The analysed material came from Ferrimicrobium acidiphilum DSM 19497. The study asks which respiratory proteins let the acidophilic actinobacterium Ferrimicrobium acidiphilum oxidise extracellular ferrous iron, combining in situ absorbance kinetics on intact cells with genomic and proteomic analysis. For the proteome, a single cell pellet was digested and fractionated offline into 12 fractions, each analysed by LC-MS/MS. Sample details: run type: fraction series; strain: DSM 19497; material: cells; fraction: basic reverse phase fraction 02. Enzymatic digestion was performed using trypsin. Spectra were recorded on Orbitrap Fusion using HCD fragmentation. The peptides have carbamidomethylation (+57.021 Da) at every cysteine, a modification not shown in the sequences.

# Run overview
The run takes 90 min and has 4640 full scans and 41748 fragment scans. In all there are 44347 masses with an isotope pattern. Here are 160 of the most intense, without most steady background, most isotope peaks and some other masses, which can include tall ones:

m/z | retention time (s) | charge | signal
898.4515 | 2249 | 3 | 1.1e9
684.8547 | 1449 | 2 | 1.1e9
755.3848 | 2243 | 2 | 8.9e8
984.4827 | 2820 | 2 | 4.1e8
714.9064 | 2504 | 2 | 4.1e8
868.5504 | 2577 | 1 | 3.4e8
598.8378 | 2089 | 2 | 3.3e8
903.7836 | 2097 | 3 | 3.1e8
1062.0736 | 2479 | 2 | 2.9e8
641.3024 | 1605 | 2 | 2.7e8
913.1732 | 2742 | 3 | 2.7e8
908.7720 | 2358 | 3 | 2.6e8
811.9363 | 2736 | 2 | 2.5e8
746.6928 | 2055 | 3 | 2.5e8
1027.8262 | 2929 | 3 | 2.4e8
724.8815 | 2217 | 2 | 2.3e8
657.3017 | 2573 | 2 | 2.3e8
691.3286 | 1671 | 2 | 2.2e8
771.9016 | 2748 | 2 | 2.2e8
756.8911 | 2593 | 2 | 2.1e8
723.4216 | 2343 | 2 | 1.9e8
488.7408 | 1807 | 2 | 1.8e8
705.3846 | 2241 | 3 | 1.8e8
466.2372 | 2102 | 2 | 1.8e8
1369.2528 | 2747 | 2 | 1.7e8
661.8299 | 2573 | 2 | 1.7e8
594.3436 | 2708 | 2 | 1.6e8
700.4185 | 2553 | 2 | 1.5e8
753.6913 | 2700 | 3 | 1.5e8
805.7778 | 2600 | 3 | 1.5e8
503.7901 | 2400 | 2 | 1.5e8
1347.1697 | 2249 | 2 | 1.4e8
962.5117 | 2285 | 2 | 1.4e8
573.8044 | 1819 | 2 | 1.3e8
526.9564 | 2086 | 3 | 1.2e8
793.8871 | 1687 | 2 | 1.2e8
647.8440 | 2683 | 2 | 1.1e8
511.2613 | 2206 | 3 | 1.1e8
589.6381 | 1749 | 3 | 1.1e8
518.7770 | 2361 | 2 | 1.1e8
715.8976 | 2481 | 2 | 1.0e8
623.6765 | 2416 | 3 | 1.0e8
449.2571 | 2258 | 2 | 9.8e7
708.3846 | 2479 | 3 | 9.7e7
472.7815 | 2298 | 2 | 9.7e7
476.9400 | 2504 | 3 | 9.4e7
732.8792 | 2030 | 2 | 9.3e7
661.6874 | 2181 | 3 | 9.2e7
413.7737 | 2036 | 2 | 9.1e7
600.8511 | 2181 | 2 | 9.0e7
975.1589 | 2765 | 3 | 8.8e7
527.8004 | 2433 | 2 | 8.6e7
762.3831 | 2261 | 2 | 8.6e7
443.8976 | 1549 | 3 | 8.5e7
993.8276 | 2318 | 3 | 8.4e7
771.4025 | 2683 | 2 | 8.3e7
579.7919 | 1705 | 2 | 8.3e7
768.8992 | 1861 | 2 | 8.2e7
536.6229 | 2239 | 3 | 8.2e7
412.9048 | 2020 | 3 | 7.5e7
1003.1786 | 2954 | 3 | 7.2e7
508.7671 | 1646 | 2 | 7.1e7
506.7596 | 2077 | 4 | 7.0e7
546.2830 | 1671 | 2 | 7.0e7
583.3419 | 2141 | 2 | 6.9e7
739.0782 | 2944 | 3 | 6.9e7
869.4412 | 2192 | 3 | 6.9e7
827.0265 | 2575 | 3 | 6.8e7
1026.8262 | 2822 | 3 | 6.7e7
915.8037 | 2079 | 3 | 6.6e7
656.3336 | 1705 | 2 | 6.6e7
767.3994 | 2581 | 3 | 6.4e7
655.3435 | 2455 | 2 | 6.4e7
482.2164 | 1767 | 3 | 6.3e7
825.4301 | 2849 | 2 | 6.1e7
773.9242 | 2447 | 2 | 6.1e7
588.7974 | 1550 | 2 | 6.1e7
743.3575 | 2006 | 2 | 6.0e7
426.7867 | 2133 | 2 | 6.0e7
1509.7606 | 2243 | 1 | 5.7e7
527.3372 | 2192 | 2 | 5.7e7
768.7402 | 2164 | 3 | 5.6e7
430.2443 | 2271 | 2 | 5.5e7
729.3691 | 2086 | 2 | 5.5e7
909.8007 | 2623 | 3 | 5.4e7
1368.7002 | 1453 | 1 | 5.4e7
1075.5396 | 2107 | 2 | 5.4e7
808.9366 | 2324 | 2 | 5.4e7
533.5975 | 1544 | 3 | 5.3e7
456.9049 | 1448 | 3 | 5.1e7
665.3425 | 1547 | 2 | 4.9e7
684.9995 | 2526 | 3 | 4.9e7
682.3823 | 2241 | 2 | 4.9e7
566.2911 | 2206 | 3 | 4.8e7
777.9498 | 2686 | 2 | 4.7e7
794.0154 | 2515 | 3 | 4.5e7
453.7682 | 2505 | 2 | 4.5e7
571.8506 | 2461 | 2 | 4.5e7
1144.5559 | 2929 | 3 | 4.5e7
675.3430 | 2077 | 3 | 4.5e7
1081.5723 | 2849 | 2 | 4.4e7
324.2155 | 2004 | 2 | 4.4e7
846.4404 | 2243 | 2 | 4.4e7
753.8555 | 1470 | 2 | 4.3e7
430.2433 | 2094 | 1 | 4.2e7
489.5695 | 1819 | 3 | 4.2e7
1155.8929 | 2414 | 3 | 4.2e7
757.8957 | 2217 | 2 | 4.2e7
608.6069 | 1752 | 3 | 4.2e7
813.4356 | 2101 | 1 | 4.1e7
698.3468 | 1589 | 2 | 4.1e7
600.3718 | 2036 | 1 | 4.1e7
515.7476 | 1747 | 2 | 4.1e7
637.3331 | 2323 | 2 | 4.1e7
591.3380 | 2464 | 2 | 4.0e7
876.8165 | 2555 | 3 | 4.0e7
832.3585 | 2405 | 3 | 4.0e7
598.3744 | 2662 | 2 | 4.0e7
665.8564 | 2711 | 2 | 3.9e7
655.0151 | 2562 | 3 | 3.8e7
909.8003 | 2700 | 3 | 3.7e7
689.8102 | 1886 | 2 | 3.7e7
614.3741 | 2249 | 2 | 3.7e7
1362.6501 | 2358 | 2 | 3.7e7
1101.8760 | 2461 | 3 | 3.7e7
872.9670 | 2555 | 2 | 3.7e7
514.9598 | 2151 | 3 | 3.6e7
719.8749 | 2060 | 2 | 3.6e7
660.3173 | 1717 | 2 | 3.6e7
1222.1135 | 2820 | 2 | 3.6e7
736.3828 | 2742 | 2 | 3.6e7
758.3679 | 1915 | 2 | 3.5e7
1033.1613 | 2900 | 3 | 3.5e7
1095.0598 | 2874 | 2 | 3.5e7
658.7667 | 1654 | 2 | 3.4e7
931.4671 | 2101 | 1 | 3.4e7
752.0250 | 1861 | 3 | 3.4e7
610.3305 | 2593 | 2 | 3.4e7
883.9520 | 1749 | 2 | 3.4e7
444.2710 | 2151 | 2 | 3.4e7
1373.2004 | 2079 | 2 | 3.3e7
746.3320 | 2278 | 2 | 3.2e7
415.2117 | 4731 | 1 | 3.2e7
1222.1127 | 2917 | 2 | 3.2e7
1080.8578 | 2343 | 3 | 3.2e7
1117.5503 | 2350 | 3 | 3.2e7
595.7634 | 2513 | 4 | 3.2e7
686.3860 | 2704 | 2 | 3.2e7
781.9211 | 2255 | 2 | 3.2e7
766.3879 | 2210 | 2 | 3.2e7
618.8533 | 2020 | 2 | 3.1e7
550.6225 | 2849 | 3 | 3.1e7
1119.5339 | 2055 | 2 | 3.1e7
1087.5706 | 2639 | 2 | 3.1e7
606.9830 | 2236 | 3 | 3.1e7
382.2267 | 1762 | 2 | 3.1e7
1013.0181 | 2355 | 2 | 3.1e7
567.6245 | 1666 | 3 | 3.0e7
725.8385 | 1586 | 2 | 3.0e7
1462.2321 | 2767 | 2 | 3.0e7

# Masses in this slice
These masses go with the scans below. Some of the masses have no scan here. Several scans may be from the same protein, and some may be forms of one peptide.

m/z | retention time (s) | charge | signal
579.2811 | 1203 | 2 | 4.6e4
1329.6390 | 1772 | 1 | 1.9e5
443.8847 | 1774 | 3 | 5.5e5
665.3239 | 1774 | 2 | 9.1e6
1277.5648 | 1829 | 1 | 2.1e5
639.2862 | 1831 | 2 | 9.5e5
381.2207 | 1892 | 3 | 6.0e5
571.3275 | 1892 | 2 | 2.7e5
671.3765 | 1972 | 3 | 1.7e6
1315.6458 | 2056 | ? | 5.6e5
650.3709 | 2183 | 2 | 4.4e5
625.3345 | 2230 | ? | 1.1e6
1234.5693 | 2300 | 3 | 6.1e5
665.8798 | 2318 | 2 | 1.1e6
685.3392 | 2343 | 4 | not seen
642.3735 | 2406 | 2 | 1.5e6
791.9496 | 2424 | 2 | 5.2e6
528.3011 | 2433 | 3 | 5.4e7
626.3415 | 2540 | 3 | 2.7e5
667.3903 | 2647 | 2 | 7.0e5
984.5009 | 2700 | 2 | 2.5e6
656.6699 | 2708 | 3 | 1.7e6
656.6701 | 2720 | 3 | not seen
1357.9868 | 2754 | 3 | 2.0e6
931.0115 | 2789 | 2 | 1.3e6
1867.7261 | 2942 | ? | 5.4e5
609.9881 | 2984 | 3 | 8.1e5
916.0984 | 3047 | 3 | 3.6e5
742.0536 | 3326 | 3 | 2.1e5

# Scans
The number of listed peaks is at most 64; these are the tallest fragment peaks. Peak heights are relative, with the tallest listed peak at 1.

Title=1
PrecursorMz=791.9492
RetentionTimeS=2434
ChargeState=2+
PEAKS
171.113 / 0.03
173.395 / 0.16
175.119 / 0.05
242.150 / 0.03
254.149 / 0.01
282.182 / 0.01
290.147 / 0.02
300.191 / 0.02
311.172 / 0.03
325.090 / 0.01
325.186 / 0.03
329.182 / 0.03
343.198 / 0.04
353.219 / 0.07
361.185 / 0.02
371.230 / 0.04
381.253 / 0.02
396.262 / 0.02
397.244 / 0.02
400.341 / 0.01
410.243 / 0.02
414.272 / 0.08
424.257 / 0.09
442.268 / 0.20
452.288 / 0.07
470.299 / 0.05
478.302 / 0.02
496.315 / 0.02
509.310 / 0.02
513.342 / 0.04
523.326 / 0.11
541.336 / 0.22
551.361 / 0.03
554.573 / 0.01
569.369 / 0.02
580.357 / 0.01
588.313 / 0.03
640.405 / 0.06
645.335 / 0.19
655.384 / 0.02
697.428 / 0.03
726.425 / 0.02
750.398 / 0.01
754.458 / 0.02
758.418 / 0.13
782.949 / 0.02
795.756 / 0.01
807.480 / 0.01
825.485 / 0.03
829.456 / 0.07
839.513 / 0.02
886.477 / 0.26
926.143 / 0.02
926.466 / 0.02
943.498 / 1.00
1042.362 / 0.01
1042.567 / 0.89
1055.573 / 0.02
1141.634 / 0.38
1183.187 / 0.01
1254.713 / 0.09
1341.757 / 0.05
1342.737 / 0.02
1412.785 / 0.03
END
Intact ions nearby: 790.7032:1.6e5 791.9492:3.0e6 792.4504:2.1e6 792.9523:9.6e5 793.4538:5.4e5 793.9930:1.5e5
Candidate peptides:
1) VAASLVVGGALGNLADR	99%
From: Lipoprotein signal peptidase (lspA1, A0A0D8FTM1)
Fragment annotation: 171.113: b2, 175.119: y1, 242.150: b3, 282.182: internal SLV-18, 290.147: y2, 300.191: internal SLV, 311.172: b4-18, 329.182: b4, 343.198: internal AASL, 361.185: y3, 371.230: internal ASLV, 414.272: a5, 424.257: b5-18, 442.268: b5, 513.342: a6, 523.326: b6-18, 541.336: b6, 588.313: y5, 640.405: b7, 645.335: y6, 697.428: b8, 758.418: y7, 782.949: parent-18(2+), 807.480: b10-18, 825.485: b10, 829.456: y8, 886.477: y9, 926.466: y10-17, 943.498: y10, 1042.567: y11, 1141.634: y12, 1254.713: y13, 1341.757: y14, 1412.785: y15

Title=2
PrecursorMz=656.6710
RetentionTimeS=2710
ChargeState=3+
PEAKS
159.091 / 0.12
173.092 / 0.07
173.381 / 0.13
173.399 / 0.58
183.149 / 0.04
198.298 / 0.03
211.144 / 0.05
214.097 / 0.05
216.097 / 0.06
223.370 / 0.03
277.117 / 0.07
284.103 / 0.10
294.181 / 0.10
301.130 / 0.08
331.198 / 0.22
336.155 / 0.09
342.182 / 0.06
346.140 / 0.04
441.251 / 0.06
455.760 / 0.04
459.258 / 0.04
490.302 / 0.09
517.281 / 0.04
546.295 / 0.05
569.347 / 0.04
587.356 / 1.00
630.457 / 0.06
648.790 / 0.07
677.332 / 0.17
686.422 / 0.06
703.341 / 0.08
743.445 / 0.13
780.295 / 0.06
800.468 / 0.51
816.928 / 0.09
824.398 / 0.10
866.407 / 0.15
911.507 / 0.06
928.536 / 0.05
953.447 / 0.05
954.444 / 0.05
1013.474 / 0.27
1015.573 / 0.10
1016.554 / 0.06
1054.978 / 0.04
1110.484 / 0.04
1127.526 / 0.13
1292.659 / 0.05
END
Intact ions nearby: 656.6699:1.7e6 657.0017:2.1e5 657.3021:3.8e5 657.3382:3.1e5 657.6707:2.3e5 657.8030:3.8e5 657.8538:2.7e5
Candidate peptides:
1) TAYPLMFESQGGVPPFVK	99%
From: Ycf48-like protein (FEAC_01790, A0A0D8FZ06)
Fragment annotation: 173.092: b2, 183.149: internal PL-28, 211.144: internal PL, 216.097: internal SQ, 277.117: internal FE, 294.181: y5(2+), 336.155: b3, 342.182: internal PPF, 441.251: internal VPPF, 490.302: y4, 546.295: b5, 587.356: y5, 677.332: b6, 686.422: y6, 703.341: y13-17(2+), 743.445: y7, 800.468: y8, 816.928: y15(2+), 824.398: b7, 911.507: y9-17, 928.536: y9, 953.447: b8, 954.444: b8 M+1
Likely co-fragmented peptide: WNFYDAWPSK [z=2] - 301.130: b2, 331.198: y3, 517.281: y4, 866.407: y7, 1013.474: y8

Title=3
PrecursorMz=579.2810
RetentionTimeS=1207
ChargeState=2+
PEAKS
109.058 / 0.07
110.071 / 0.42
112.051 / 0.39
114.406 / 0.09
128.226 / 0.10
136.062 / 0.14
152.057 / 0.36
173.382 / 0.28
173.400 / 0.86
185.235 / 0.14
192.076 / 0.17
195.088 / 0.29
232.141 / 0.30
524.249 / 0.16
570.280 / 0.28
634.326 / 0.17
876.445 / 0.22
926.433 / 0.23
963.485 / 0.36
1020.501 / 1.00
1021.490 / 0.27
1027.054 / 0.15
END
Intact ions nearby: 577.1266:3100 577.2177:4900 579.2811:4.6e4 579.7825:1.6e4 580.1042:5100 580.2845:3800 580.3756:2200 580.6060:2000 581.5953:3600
Candidate peptides:
1) HGSELVTSDGR	99%
From: Cytochrome bc1 complex Rieske iron-sulfur subunit (aioB, A0A0D8FXA0)
Fragment annotation: 110.071: imm H, 195.088: b2, 232.141: y2, 524.249: b5, 570.280: parent-18(2+), 634.326: y6, 876.445: y8, 926.433: b9, 963.485: y9, 1020.501: y10

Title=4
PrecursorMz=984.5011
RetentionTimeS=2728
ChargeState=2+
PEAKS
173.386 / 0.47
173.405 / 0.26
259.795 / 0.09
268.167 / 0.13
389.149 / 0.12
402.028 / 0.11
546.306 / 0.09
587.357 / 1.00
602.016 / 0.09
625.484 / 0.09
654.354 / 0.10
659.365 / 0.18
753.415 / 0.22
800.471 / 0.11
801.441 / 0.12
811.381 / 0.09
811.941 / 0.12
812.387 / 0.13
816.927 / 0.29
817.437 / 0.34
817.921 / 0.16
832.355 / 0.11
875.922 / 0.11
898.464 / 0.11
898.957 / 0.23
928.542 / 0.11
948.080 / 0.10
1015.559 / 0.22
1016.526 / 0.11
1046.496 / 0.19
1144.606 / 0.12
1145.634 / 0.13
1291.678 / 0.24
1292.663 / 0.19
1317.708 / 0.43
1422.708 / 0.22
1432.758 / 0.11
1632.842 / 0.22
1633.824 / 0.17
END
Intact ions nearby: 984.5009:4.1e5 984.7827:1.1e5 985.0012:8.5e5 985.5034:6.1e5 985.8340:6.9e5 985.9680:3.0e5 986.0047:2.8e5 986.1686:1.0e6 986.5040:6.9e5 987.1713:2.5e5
The same neutral mass as scan 2, in a different charge state and at about the same time. The peaks in common include that scan's y5, y8, y9 and y15(2+).
Candidate peptides:
1) TAYPLMFESQGGVPPFVK	99%
From: Ycf48-like protein (FEAC_01790, A0A0D8FZ06)
Fragment annotation: 587.357: y5, 800.471: y8, 816.927: y15(2+), 817.437: y15(2+) M+1, 898.464: y16(2+), 928.542: y9, 1015.559: y10, 1144.606: y11, 1291.678: y12, 1422.708: y13, 1632.842: y15

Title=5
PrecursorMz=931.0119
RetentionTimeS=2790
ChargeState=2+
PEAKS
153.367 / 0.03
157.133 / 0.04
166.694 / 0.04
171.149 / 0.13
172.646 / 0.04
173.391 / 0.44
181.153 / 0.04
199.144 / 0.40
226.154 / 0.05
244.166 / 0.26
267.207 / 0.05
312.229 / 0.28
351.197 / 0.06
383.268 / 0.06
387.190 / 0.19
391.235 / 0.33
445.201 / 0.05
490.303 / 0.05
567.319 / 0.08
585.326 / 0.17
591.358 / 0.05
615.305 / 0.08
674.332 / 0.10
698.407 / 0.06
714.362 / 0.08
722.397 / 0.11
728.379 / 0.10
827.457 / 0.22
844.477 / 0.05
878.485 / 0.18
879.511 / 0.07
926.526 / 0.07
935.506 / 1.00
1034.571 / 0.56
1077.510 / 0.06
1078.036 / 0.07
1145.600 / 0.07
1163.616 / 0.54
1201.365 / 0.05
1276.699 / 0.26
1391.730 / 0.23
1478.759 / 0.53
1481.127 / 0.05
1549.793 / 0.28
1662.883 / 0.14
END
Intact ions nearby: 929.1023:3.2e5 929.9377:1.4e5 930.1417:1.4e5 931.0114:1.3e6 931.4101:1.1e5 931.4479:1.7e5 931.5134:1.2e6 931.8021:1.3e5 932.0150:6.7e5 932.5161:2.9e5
Candidate peptides:
1) VVLASDLEVGGVMTVFPK	99%
From: Cytochrome bc1 complex Rieske iron-sulfur subunit (aioB, A0A0D8FXA0)
Fragment annotation: 171.149: a2, 199.144: b2, 226.154: y2-18, 244.166: y2, 312.229: b3, 383.268: b4, 387.190: internal LASD, 391.235: y3, 490.303: y4, 567.319: b6-18, 585.326: b6, 591.358: y5, 698.407: b7, 722.397: y6, 827.457: b8, 878.485: y8, 926.526: b9, 935.506: y9, 1034.571: y10, 1145.600: y11-18, 1163.616: y11, 1276.699: y12, 1391.730: y13, 1478.759: y14, 1549.793: y15, 1662.883: y16

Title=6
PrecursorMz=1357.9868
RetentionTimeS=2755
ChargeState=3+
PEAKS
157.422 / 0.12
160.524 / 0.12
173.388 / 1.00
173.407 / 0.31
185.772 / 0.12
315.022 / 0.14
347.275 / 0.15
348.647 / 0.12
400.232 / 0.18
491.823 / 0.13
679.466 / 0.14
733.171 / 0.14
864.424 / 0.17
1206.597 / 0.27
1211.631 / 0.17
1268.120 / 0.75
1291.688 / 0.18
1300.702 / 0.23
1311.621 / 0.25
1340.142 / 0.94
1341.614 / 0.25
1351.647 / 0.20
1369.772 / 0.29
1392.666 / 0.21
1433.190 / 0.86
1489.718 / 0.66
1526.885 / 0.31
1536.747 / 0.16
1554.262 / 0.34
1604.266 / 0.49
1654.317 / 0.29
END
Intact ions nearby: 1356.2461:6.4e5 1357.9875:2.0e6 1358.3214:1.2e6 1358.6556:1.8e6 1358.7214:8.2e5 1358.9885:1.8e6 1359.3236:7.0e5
Candidate peptides:
1) YGVTESQVTQLWGSPSSTSTTTYDGHPEVIWIYPAGR as its M+1 isotope	60%
From: phospholipase D (cls, A0A0D8FXW0), if the peptide is right
Fragment annotation: 400.232: y4, 864.424: b8, 1206.597: b11, 1268.120: y23(2+), 1300.702: y11, 1311.621: y24(2+), 1340.142: y25(2+), 1351.647: parent-18(3+), 1392.666: b12, 1433.190: y26(2+), 1489.718: y27(2+), 1536.747: b14, 1604.266: y29(2+)

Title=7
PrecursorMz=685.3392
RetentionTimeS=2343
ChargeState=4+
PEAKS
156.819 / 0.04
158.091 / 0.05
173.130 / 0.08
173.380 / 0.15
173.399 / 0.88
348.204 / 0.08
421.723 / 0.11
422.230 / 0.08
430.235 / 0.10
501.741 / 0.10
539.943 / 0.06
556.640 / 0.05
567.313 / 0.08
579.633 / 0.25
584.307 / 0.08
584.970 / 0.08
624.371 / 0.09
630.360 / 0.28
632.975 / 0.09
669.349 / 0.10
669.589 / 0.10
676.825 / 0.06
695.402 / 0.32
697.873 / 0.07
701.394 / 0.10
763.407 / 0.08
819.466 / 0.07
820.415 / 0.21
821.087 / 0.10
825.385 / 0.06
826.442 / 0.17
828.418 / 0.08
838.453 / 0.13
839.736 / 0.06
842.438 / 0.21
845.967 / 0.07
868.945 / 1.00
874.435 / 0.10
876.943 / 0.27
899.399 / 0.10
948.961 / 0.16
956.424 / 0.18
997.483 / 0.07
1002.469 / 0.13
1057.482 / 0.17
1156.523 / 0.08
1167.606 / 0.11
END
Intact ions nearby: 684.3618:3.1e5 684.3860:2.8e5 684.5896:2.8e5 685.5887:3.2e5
Candidate peptides:
1) RPAIWAM(+15.99)CPGGMNISELHAPSLTGR	99%
From: Ycf48-like protein (FEAC_01790, A0A0D8FZ06)
Fragment annotation: 158.091: y1-17, 348.204: b6(2+), 421.723: b7(2+), 501.741: b8(2+), 579.633: y17(3+), 584.307: y11(2+), 624.371: b5, 630.360: y6, 632.975: y18(3+), 695.402: b6, 697.873: y13(2+), 701.394: y7, 763.407: y14(2+), 820.415: y16(2+), 838.453: y8, 842.438: b7, 868.945: y17(2+), 948.961: y18(2+), 1002.469: b8, 1156.523: b10, 1167.606: y11

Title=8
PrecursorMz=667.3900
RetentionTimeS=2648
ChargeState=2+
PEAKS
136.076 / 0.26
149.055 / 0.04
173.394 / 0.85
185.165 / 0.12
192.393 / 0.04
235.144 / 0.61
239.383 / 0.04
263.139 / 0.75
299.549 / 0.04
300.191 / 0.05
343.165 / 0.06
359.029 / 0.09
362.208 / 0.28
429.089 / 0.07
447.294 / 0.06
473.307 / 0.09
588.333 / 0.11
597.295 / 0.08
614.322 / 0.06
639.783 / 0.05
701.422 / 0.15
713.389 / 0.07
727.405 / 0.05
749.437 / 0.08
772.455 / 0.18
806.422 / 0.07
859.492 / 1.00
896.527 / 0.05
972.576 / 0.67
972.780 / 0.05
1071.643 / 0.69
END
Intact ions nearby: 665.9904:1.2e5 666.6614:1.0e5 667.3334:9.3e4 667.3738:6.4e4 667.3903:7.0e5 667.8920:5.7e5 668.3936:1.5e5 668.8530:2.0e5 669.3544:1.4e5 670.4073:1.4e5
Candidate peptides:
1) YVVISAIDNLVK	99%
From: N-acetyl-gamma-glutamyl-phosphate reductase (argC, A0A0D8FPY4)
Fragment annotation: 136.076: imm Y, 235.144: a2, 263.139: b2, 300.191: internal VIS, 343.165: internal IDN, 362.208: b3, 473.307: y4, 588.333: y5, 701.422: y6, 772.455: y7, 859.492: y8, 972.576: y9, 1071.643: y10

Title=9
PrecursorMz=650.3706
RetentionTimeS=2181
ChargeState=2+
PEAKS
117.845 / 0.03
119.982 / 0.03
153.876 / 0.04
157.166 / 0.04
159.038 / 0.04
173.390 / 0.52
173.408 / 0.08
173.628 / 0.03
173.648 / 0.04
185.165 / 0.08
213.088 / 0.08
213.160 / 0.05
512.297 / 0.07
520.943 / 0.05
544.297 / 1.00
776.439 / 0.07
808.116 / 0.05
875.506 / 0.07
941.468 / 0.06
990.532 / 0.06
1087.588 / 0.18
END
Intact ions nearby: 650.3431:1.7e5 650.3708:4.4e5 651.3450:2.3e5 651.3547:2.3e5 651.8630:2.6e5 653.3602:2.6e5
Candidate peptides:
1) LVPDVAM(+15.99)IAVGAK	90%
From: Pseudomonalisin (pcp2, A0A0D8FUU4)
Fragment annotation: 185.165: a2, 213.088: internal PD, 213.160: b2, 512.297: y11-64(2+), 544.297: y11(2+), 776.439: y8, 875.506: y9, 990.532: y10, 1087.588: y11

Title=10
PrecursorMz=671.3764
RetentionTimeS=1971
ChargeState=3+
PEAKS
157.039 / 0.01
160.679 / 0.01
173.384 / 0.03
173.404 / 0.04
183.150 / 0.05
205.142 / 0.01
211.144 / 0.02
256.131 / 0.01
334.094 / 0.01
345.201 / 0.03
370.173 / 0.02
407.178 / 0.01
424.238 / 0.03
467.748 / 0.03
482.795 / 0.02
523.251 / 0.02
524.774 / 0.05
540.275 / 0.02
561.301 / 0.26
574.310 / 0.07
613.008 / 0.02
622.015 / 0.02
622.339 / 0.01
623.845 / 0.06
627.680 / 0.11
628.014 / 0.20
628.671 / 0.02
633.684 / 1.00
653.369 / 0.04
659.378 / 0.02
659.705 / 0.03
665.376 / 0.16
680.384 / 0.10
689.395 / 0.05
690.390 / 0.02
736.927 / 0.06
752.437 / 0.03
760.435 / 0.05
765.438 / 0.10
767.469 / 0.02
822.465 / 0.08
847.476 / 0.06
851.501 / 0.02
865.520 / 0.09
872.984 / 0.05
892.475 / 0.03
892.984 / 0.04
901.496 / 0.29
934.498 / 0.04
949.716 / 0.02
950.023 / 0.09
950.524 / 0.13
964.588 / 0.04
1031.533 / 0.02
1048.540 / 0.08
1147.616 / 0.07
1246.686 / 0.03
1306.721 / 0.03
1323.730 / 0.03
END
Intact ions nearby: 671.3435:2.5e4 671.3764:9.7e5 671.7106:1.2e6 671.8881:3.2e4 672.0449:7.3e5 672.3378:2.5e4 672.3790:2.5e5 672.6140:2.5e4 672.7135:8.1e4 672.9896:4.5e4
Candidate peptides:
1) LPGTNGLLVVNSSAKPSTTR	99%
From: Uncharacterized protein (FEAC_08130, A0A0D8FWQ7)
Fragment annotation: 183.150: a2, 211.144: b2, 256.131: internal PGT, 345.201: y6(2+), 370.173: internal PGTN, 424.238: y8(2+), 467.748: y9(2+), 523.251: b6-17, 524.774: y10(2+), 540.275: b6, 561.301: y5, 574.310: y11(2+), 623.845: y12(2+), 633.684: y19(3+), 653.369: b7, 665.376: parent-18(3+), 680.384: y13(2+), 689.395: y6, 736.927: y14(2+), 760.435: y7, 765.438: y15(2+), 822.465: y16(2+), 847.476: y8, 865.520: b9, 872.984: y17(2+), 892.984: y18-17(2+), 901.496: y18(2+), 934.498: y9, 950.023: y19(2+), 950.524: y19(2+) M+1, 964.588: b10, 1048.540: y10, 1147.616: y11, 1246.686: y12, 1306.721: b14-17, 1323.730: b14

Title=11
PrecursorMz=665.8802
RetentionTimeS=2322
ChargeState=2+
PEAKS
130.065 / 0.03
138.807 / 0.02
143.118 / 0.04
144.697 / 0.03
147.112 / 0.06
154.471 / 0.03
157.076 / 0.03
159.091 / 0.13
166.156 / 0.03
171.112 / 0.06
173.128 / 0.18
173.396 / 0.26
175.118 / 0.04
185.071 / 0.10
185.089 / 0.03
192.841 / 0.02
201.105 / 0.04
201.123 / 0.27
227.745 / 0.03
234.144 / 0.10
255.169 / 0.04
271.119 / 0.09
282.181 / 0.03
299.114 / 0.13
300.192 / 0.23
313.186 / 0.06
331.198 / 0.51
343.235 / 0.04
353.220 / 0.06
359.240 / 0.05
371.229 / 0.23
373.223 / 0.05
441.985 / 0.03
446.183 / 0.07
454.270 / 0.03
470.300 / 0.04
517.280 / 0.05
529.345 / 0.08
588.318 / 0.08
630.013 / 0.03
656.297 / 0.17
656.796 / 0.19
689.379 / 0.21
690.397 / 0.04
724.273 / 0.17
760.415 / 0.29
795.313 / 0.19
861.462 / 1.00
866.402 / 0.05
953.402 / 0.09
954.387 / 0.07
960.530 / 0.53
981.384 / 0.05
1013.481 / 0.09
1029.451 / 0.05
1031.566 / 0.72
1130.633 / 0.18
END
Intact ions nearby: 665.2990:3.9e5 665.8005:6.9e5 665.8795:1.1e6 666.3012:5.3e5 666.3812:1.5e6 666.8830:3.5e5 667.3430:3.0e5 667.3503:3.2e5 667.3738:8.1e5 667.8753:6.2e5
Candidate peptides:
1) SLVAVTACGLAIR	99%
From: Ycf48-like protein (FEAC_01790, A0A0D8FZ06)
Fragment annotation: 143.118: internal VA-28, 171.112: internal VA, 173.128: a2, 175.118: y1, 201.123: b2, 282.181: b3-18, 300.192: b3, 343.235: a4, 353.220: b4-18, 359.240: y3, 371.229: b4, 470.300: b5, 529.345: y5, 689.379: y6, 760.415: y7, 861.462: y8, 960.530: y9, 1031.566: y10, 1130.633: y11

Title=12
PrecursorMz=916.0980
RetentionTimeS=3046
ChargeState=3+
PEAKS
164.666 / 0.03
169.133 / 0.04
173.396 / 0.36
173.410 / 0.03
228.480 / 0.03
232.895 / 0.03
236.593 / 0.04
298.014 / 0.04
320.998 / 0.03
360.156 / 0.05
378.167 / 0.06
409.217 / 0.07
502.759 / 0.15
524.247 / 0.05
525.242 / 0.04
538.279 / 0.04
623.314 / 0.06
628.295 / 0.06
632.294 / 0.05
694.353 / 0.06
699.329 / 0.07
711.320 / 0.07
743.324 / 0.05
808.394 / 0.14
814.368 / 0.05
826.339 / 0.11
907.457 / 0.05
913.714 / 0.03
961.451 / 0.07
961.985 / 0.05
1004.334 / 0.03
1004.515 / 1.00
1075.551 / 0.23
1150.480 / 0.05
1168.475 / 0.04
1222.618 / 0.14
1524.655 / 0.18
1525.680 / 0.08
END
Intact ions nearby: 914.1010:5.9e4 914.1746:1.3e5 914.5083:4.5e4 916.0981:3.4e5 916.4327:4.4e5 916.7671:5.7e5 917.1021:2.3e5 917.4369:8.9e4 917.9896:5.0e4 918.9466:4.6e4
Candidate peptides:
1) FTQ(+0.98)FWDPSGTIGDAFAPVNAVDAYR	95%
From: Ycf48-like protein (FEAC_01790, A0A0D8FZ06)
Fragment annotation: 360.156: b3-18, 378.167: b3, 409.217: y3, 502.759: y9(2+), 524.247: y4, 525.242: b4, 538.279: y10(2+), 623.314: y5, 694.353: y6, 711.320: b5, 808.394: y7, 826.339: b6, 907.457: y8, 1004.515: y9, 1075.551: y10, 1150.480: b10-18, 1168.475: b10, 1222.618: y11, 1524.655: b14

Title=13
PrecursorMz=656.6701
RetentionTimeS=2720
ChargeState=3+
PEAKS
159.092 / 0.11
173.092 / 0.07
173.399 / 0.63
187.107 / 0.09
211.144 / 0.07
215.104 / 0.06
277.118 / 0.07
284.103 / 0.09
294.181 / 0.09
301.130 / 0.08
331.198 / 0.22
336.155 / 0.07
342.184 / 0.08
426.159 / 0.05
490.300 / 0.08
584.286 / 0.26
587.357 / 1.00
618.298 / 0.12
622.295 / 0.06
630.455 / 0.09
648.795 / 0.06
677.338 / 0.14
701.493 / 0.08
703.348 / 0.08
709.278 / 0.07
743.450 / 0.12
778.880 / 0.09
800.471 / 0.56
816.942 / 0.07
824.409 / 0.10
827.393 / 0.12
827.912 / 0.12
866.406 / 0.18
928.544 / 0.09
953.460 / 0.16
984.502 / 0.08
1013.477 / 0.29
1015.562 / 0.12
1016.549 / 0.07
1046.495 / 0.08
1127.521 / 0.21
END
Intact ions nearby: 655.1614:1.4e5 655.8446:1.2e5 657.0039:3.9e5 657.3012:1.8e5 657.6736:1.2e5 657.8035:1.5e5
The same neutral mass as scan 4, in a different charge state and at about the same time. The peaks in common include scan 4's y5, y8, y9, y10 and y15(2+).
Candidate peptides:
1) TAYPLMFESQGGVPPFVK	99%
From: Ycf48-like protein (FEAC_01790, A0A0D8FZ06)
Fragment annotation: 173.092: b2, 211.144: internal PL, 277.118: internal FE, 294.181: y5(2+), 336.155: b3, 342.184: internal PLM, 490.300: y4, 587.357: y5, 618.298: internal PLMFE, 677.338: b6, 703.348: y13-17(2+), 743.450: y7, 800.471: y8, 816.942: y15(2+), 824.409: b7, 928.544: y9, 953.460: b8, 984.502: parent(2+), 1015.562: y10
Likely co-fragmented peptide: WNFYDAWPSK [z=2] - 301.130: b2, 331.198: y3, 866.406: y7, 1013.477: y8, 1127.521: y9

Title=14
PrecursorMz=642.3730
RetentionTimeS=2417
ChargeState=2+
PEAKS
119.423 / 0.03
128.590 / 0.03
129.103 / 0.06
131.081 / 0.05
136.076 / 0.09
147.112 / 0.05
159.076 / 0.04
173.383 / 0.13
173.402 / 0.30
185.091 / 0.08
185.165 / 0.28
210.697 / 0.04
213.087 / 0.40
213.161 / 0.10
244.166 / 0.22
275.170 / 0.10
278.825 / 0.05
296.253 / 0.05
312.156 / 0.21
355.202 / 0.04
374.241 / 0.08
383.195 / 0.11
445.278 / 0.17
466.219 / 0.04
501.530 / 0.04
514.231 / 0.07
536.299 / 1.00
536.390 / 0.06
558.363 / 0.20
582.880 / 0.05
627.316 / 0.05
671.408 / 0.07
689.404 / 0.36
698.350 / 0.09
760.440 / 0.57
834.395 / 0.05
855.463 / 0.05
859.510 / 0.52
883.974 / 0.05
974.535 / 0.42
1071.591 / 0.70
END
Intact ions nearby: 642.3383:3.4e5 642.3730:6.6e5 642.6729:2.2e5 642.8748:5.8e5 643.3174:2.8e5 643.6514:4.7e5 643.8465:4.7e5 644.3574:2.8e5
Compared with scan 9, the neutral mass is about 16.00 Da lighter. Recurring here: that scan's b2. Shifted by that mass, divided by the ion's charge: scan 9's y8 to 760.440, y9 to 859.510, y10 to 974.535, y11 to 1071.591, y11(2+) to 536.299.
Candidate peptides:
1) LVPDVAMIAVGAK	99%
From: Pseudomonalisin (pcp2, A0A0D8FUU4)
Fragment annotation: 129.103: y1-18, 147.112: y1, 185.091: internal PD-28, 185.165: a2, 213.087: internal PD, 213.161: b2, 275.170: y3, 312.156: internal VPD, 374.241: y4, 383.195: internal PDVA, 445.278: y5, 514.231: internal PDVAM, 536.299: y11(2+), 558.363: y6, 627.316: internal PDVAMI, 689.404: y7, 760.440: y8, 859.510: y9, 974.535: y10, 1071.591: y11

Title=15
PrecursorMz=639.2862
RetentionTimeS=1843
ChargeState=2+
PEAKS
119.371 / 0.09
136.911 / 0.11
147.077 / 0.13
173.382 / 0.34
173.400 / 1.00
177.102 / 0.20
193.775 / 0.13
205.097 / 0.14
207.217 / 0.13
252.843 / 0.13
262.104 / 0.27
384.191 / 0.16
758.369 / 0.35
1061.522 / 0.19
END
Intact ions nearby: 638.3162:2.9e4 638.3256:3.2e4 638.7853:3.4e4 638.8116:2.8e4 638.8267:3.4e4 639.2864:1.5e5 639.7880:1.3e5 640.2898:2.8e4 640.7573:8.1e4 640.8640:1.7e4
Candidate peptides:
1) GFEGEPTNAIDQ	90%
From: Cytochrome bc1 complex Rieske iron-sulfur subunit (aioB, A0A0D8FXA0)
Fragment annotation: 147.077: y1, 177.102: a2, 205.097: b2, 262.104: y2, 758.369: y7

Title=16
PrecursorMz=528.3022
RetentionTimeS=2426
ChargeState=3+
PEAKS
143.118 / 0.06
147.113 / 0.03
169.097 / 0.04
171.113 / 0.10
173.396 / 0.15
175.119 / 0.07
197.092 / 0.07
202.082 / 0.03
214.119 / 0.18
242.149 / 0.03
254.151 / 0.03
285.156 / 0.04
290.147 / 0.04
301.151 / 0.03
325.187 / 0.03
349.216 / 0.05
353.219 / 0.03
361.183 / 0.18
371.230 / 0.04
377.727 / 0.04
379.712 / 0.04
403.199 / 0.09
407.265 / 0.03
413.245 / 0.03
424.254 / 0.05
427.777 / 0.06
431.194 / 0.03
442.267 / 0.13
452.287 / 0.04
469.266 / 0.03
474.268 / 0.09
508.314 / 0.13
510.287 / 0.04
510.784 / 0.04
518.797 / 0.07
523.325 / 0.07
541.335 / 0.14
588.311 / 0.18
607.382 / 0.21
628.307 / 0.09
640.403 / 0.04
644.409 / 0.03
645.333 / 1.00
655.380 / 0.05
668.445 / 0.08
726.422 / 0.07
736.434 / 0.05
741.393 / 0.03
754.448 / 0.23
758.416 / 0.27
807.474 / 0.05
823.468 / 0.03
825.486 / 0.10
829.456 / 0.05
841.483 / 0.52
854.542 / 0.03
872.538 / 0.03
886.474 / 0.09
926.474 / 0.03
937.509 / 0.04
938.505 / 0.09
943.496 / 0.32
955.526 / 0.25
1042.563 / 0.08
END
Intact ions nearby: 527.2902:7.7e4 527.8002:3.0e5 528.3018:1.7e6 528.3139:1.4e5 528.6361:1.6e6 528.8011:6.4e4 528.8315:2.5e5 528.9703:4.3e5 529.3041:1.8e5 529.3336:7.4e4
Same neutral mass as scan 1, at another charge and at about the same time. Shared peaks include that scan's y3, y5, y6, y7, y8, y9, y10 and y11.
Candidate peptides:
1) VAASLVVGGALGNLADR	99%
From: Lipoprotein signal peptidase (lspA1, A0A0D8FTM1)
Fragment annotation: 143.118: a2, 171.113: b2, 175.119: y1, 242.149: b3, 285.156: internal LGN, 290.147: y2, 361.183: y3, 371.230: internal ASLV, 379.712: y7(2+), 424.254: b5-18, 442.267: b5, 474.268: y4, 523.325: b6-18, 541.335: b6, 588.311: y5, 628.307: y6-17, 640.403: b7, 645.333: y6, 736.434: b9-18, 741.393: y7-17, 754.448: b9, 758.416: y7, 807.474: b10-18, 825.486: b10, 829.456: y8, 886.474: y9, 926.474: y10-17, 943.496: y10, 1042.563: y11
Likely co-fragmented peptide: VNSFVTFLK [z=2] - 147.113: y1, 214.119: b2, 301.151: b3, 407.265: y3, 508.314: y4, 607.382: y5, 841.483: y7, 955.526: y8

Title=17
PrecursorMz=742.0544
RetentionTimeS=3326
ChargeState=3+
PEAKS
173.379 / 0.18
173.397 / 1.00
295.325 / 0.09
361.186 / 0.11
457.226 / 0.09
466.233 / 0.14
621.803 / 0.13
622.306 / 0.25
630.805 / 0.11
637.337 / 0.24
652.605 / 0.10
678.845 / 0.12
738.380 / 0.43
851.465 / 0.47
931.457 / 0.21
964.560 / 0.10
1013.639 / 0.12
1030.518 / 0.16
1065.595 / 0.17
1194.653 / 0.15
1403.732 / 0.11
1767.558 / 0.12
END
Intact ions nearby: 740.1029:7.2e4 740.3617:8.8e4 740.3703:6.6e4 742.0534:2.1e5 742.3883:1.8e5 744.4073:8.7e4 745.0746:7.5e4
Candidate peptides:
1) TSRDEAVTAVETLLTYLGER	90%
From: GTP cyclohydrolase 1 (folE, A0A0D8FV45)
Fragment annotation: 361.186: y3, 457.226: b9-18(2+), 466.233: b9(2+), 621.803: b12-18(2+), 622.306: b12-17(2+), 630.805: b12(2+), 637.337: y5, 678.845: b13-17(2+), 738.380: y6, 851.465: y7, 931.457: b9, 964.560: y8, 1030.518: b10, 1065.595: y9, 1194.653: y10

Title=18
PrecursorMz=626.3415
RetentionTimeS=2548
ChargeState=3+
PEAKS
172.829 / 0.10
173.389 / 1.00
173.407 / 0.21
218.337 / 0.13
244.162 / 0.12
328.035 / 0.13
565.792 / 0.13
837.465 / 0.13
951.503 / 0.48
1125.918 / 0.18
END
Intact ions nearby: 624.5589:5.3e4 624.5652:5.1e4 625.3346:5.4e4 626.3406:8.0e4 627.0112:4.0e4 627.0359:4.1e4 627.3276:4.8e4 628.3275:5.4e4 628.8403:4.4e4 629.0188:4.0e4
Candidate peptides:
1) VVLASDLEVGGVM(+15.99)TVFPK	60%
From: Cytochrome bc1 complex Rieske iron-sulfur subunit (aioB, A0A0D8FXA0), if the peptide is right
Fragment annotation: 244.162: y2, 837.465: y7, 951.503: y9

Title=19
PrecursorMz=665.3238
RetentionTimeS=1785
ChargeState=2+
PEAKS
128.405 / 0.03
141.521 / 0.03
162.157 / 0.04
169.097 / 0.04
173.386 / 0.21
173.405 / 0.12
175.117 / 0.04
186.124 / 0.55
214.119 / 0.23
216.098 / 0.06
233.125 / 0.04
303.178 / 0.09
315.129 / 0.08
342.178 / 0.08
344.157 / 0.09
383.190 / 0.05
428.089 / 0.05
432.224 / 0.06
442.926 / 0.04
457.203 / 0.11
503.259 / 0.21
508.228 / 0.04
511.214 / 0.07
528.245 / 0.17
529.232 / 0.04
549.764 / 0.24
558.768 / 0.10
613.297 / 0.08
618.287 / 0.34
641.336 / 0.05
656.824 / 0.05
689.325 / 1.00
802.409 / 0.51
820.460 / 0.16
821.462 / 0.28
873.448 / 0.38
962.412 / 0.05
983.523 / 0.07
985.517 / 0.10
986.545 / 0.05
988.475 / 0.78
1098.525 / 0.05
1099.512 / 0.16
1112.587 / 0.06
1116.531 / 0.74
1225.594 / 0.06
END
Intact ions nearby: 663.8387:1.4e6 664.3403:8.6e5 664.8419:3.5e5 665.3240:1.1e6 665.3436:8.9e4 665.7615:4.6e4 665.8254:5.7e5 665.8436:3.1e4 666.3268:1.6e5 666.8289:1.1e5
Candidate peptides:
1) NVQDAIADAEQR	99%
From: Keratin, type II cytoskeletal 2 epidermal (KRT2, P35908, Homo sapiens) (or a close relative), a common contaminant
Fragment annotation: 175.117: y1, 186.124: a2, 214.119: b2, 303.178: y2, 315.129: internal QDA, 342.178: b3, 432.224: y3, 457.203: b4, 503.259: y4, 511.214: b5-17, 528.245: b5, 549.764: y10-18(2+), 558.768: y10(2+), 618.287: y5, 641.336: b6, 689.325: y6, 802.409: y7, 873.448: y8, 988.475: y9, 1098.525: y10-18, 1099.512: y10-17, 1116.531: y10

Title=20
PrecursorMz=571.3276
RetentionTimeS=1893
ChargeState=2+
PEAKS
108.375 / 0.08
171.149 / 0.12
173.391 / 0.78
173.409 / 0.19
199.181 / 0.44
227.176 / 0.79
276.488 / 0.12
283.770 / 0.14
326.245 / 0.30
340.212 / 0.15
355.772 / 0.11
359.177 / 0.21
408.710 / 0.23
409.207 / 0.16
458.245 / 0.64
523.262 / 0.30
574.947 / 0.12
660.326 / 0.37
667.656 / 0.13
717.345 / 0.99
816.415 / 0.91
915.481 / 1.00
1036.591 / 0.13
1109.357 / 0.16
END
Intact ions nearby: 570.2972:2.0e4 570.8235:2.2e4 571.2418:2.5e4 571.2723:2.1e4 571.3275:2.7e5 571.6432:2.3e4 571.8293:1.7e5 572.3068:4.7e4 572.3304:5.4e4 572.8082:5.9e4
Candidate peptides:
1) LIVVGHSFGGR	99%
From: 2-hydroxy-6-oxononadienedioate/2-hydroxy-6-oxononatrienedioate hydrolase (mhpC2, A0A0D8FRB3)
Fragment annotation: 199.181: a2, 227.176: b2, 326.245: b3, 359.177: y7(2+), 408.710: y8(2+), 458.245: y9(2+), 523.262: y5, 660.326: y6, 717.345: y7, 816.415: y8, 915.481: y9

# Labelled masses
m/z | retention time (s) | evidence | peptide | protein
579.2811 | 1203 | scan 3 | HGSELVTSDGR | aioB
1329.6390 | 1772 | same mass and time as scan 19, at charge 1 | NVQDAIADAEQR | KRT2 of Homo sapiens (or a close relative), a contaminant
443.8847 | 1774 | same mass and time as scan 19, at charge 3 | NVQDAIADAEQR | KRT2 of Homo sapiens (or a close relative), a contaminant
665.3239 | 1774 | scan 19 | NVQDAIADAEQR | KRT2 of Homo sapiens (or a close relative), a contaminant
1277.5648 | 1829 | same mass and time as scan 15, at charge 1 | GFEGEPTNAIDQ | aioB
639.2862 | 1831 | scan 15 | GFEGEPTNAIDQ | aioB
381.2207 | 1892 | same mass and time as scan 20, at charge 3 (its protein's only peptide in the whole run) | LIVVGHSFGGR | mhpC2 (rests on one peptide)
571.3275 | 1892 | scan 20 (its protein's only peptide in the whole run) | LIVVGHSFGGR | mhpC2 (rests on one peptide)
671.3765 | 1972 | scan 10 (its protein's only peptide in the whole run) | LPGTNGLLVVNSSAKPSTTR | Uncharacterized protein (A0A0D8FWQ7) (rests on one peptide)
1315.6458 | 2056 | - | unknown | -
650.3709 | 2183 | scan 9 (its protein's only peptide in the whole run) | LVPDVAM(+15.99)IAVGAK | pcp2 (rests on one peptide)
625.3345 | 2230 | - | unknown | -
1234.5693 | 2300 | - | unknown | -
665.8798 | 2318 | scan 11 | SLVAVTACGLAIR | Ycf48-like protein (A0A0D8FZ06)
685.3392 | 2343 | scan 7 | RPAIWAM(+15.99)CPGGMNISELHAPSLTGR | Ycf48-like protein (A0A0D8FZ06)
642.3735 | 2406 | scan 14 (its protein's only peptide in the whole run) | LVPDVAMIAVGAK | pcp2 (rests on one peptide)
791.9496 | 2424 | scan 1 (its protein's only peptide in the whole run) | VAASLVVGGALGNLADR | lspA1 (rests on one peptide)
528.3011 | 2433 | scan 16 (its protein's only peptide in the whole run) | VAASLVVGGALGNLADR | lspA1 (rests on one peptide)
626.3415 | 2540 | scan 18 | VVLASDLEVGGVM(+15.99)TVFPK (uncertain) | aioB, if the peptide is right
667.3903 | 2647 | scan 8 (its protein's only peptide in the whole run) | YVVISAIDNLVK | argC (rests on one peptide)
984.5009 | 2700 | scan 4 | TAYPLMFESQGGVPPFVK | Ycf48-like protein (A0A0D8FZ06)
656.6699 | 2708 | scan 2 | TAYPLMFESQGGVPPFVK | Ycf48-like protein (A0A0D8FZ06)
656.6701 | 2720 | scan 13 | TAYPLMFESQGGVPPFVK | Ycf48-like protein (A0A0D8FZ06)
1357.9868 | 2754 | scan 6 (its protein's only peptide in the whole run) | YGVTESQVTQLWGSPSSTSTTTYDGHPEVIWIYPAGR as its M+1 isotope (uncertain) | cls, if the peptide is right (rests on one peptide)
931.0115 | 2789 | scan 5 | VVLASDLEVGGVMTVFPK | aioB
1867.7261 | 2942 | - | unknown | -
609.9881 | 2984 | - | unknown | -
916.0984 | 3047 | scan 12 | FTQ(+0.98)FWDPSGTIGDAFAPVNAVDAYR | Ycf48-like protein (A0A0D8FZ06)
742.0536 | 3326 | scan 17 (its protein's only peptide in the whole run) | TSRDEAVTAVETLLTYLGER | folE (rests on one peptide)

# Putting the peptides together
- Scans 2, 4, 7, 11, 12 and 13: 4 peptides of Ycf48-like protein (FEAC_01790, A0A0D8FZ06). These scans cover residues 281-298 and 303-365 of its 446 residues.
- Scans 3, 5 and 15: 3 peptides of Cytochrome bc1 complex Rieske iron-sulfur subunit (aioB, A0A0D8FXA0). These scans cover residues 151-191 of its 298 residues. Scan 18 may belong here too.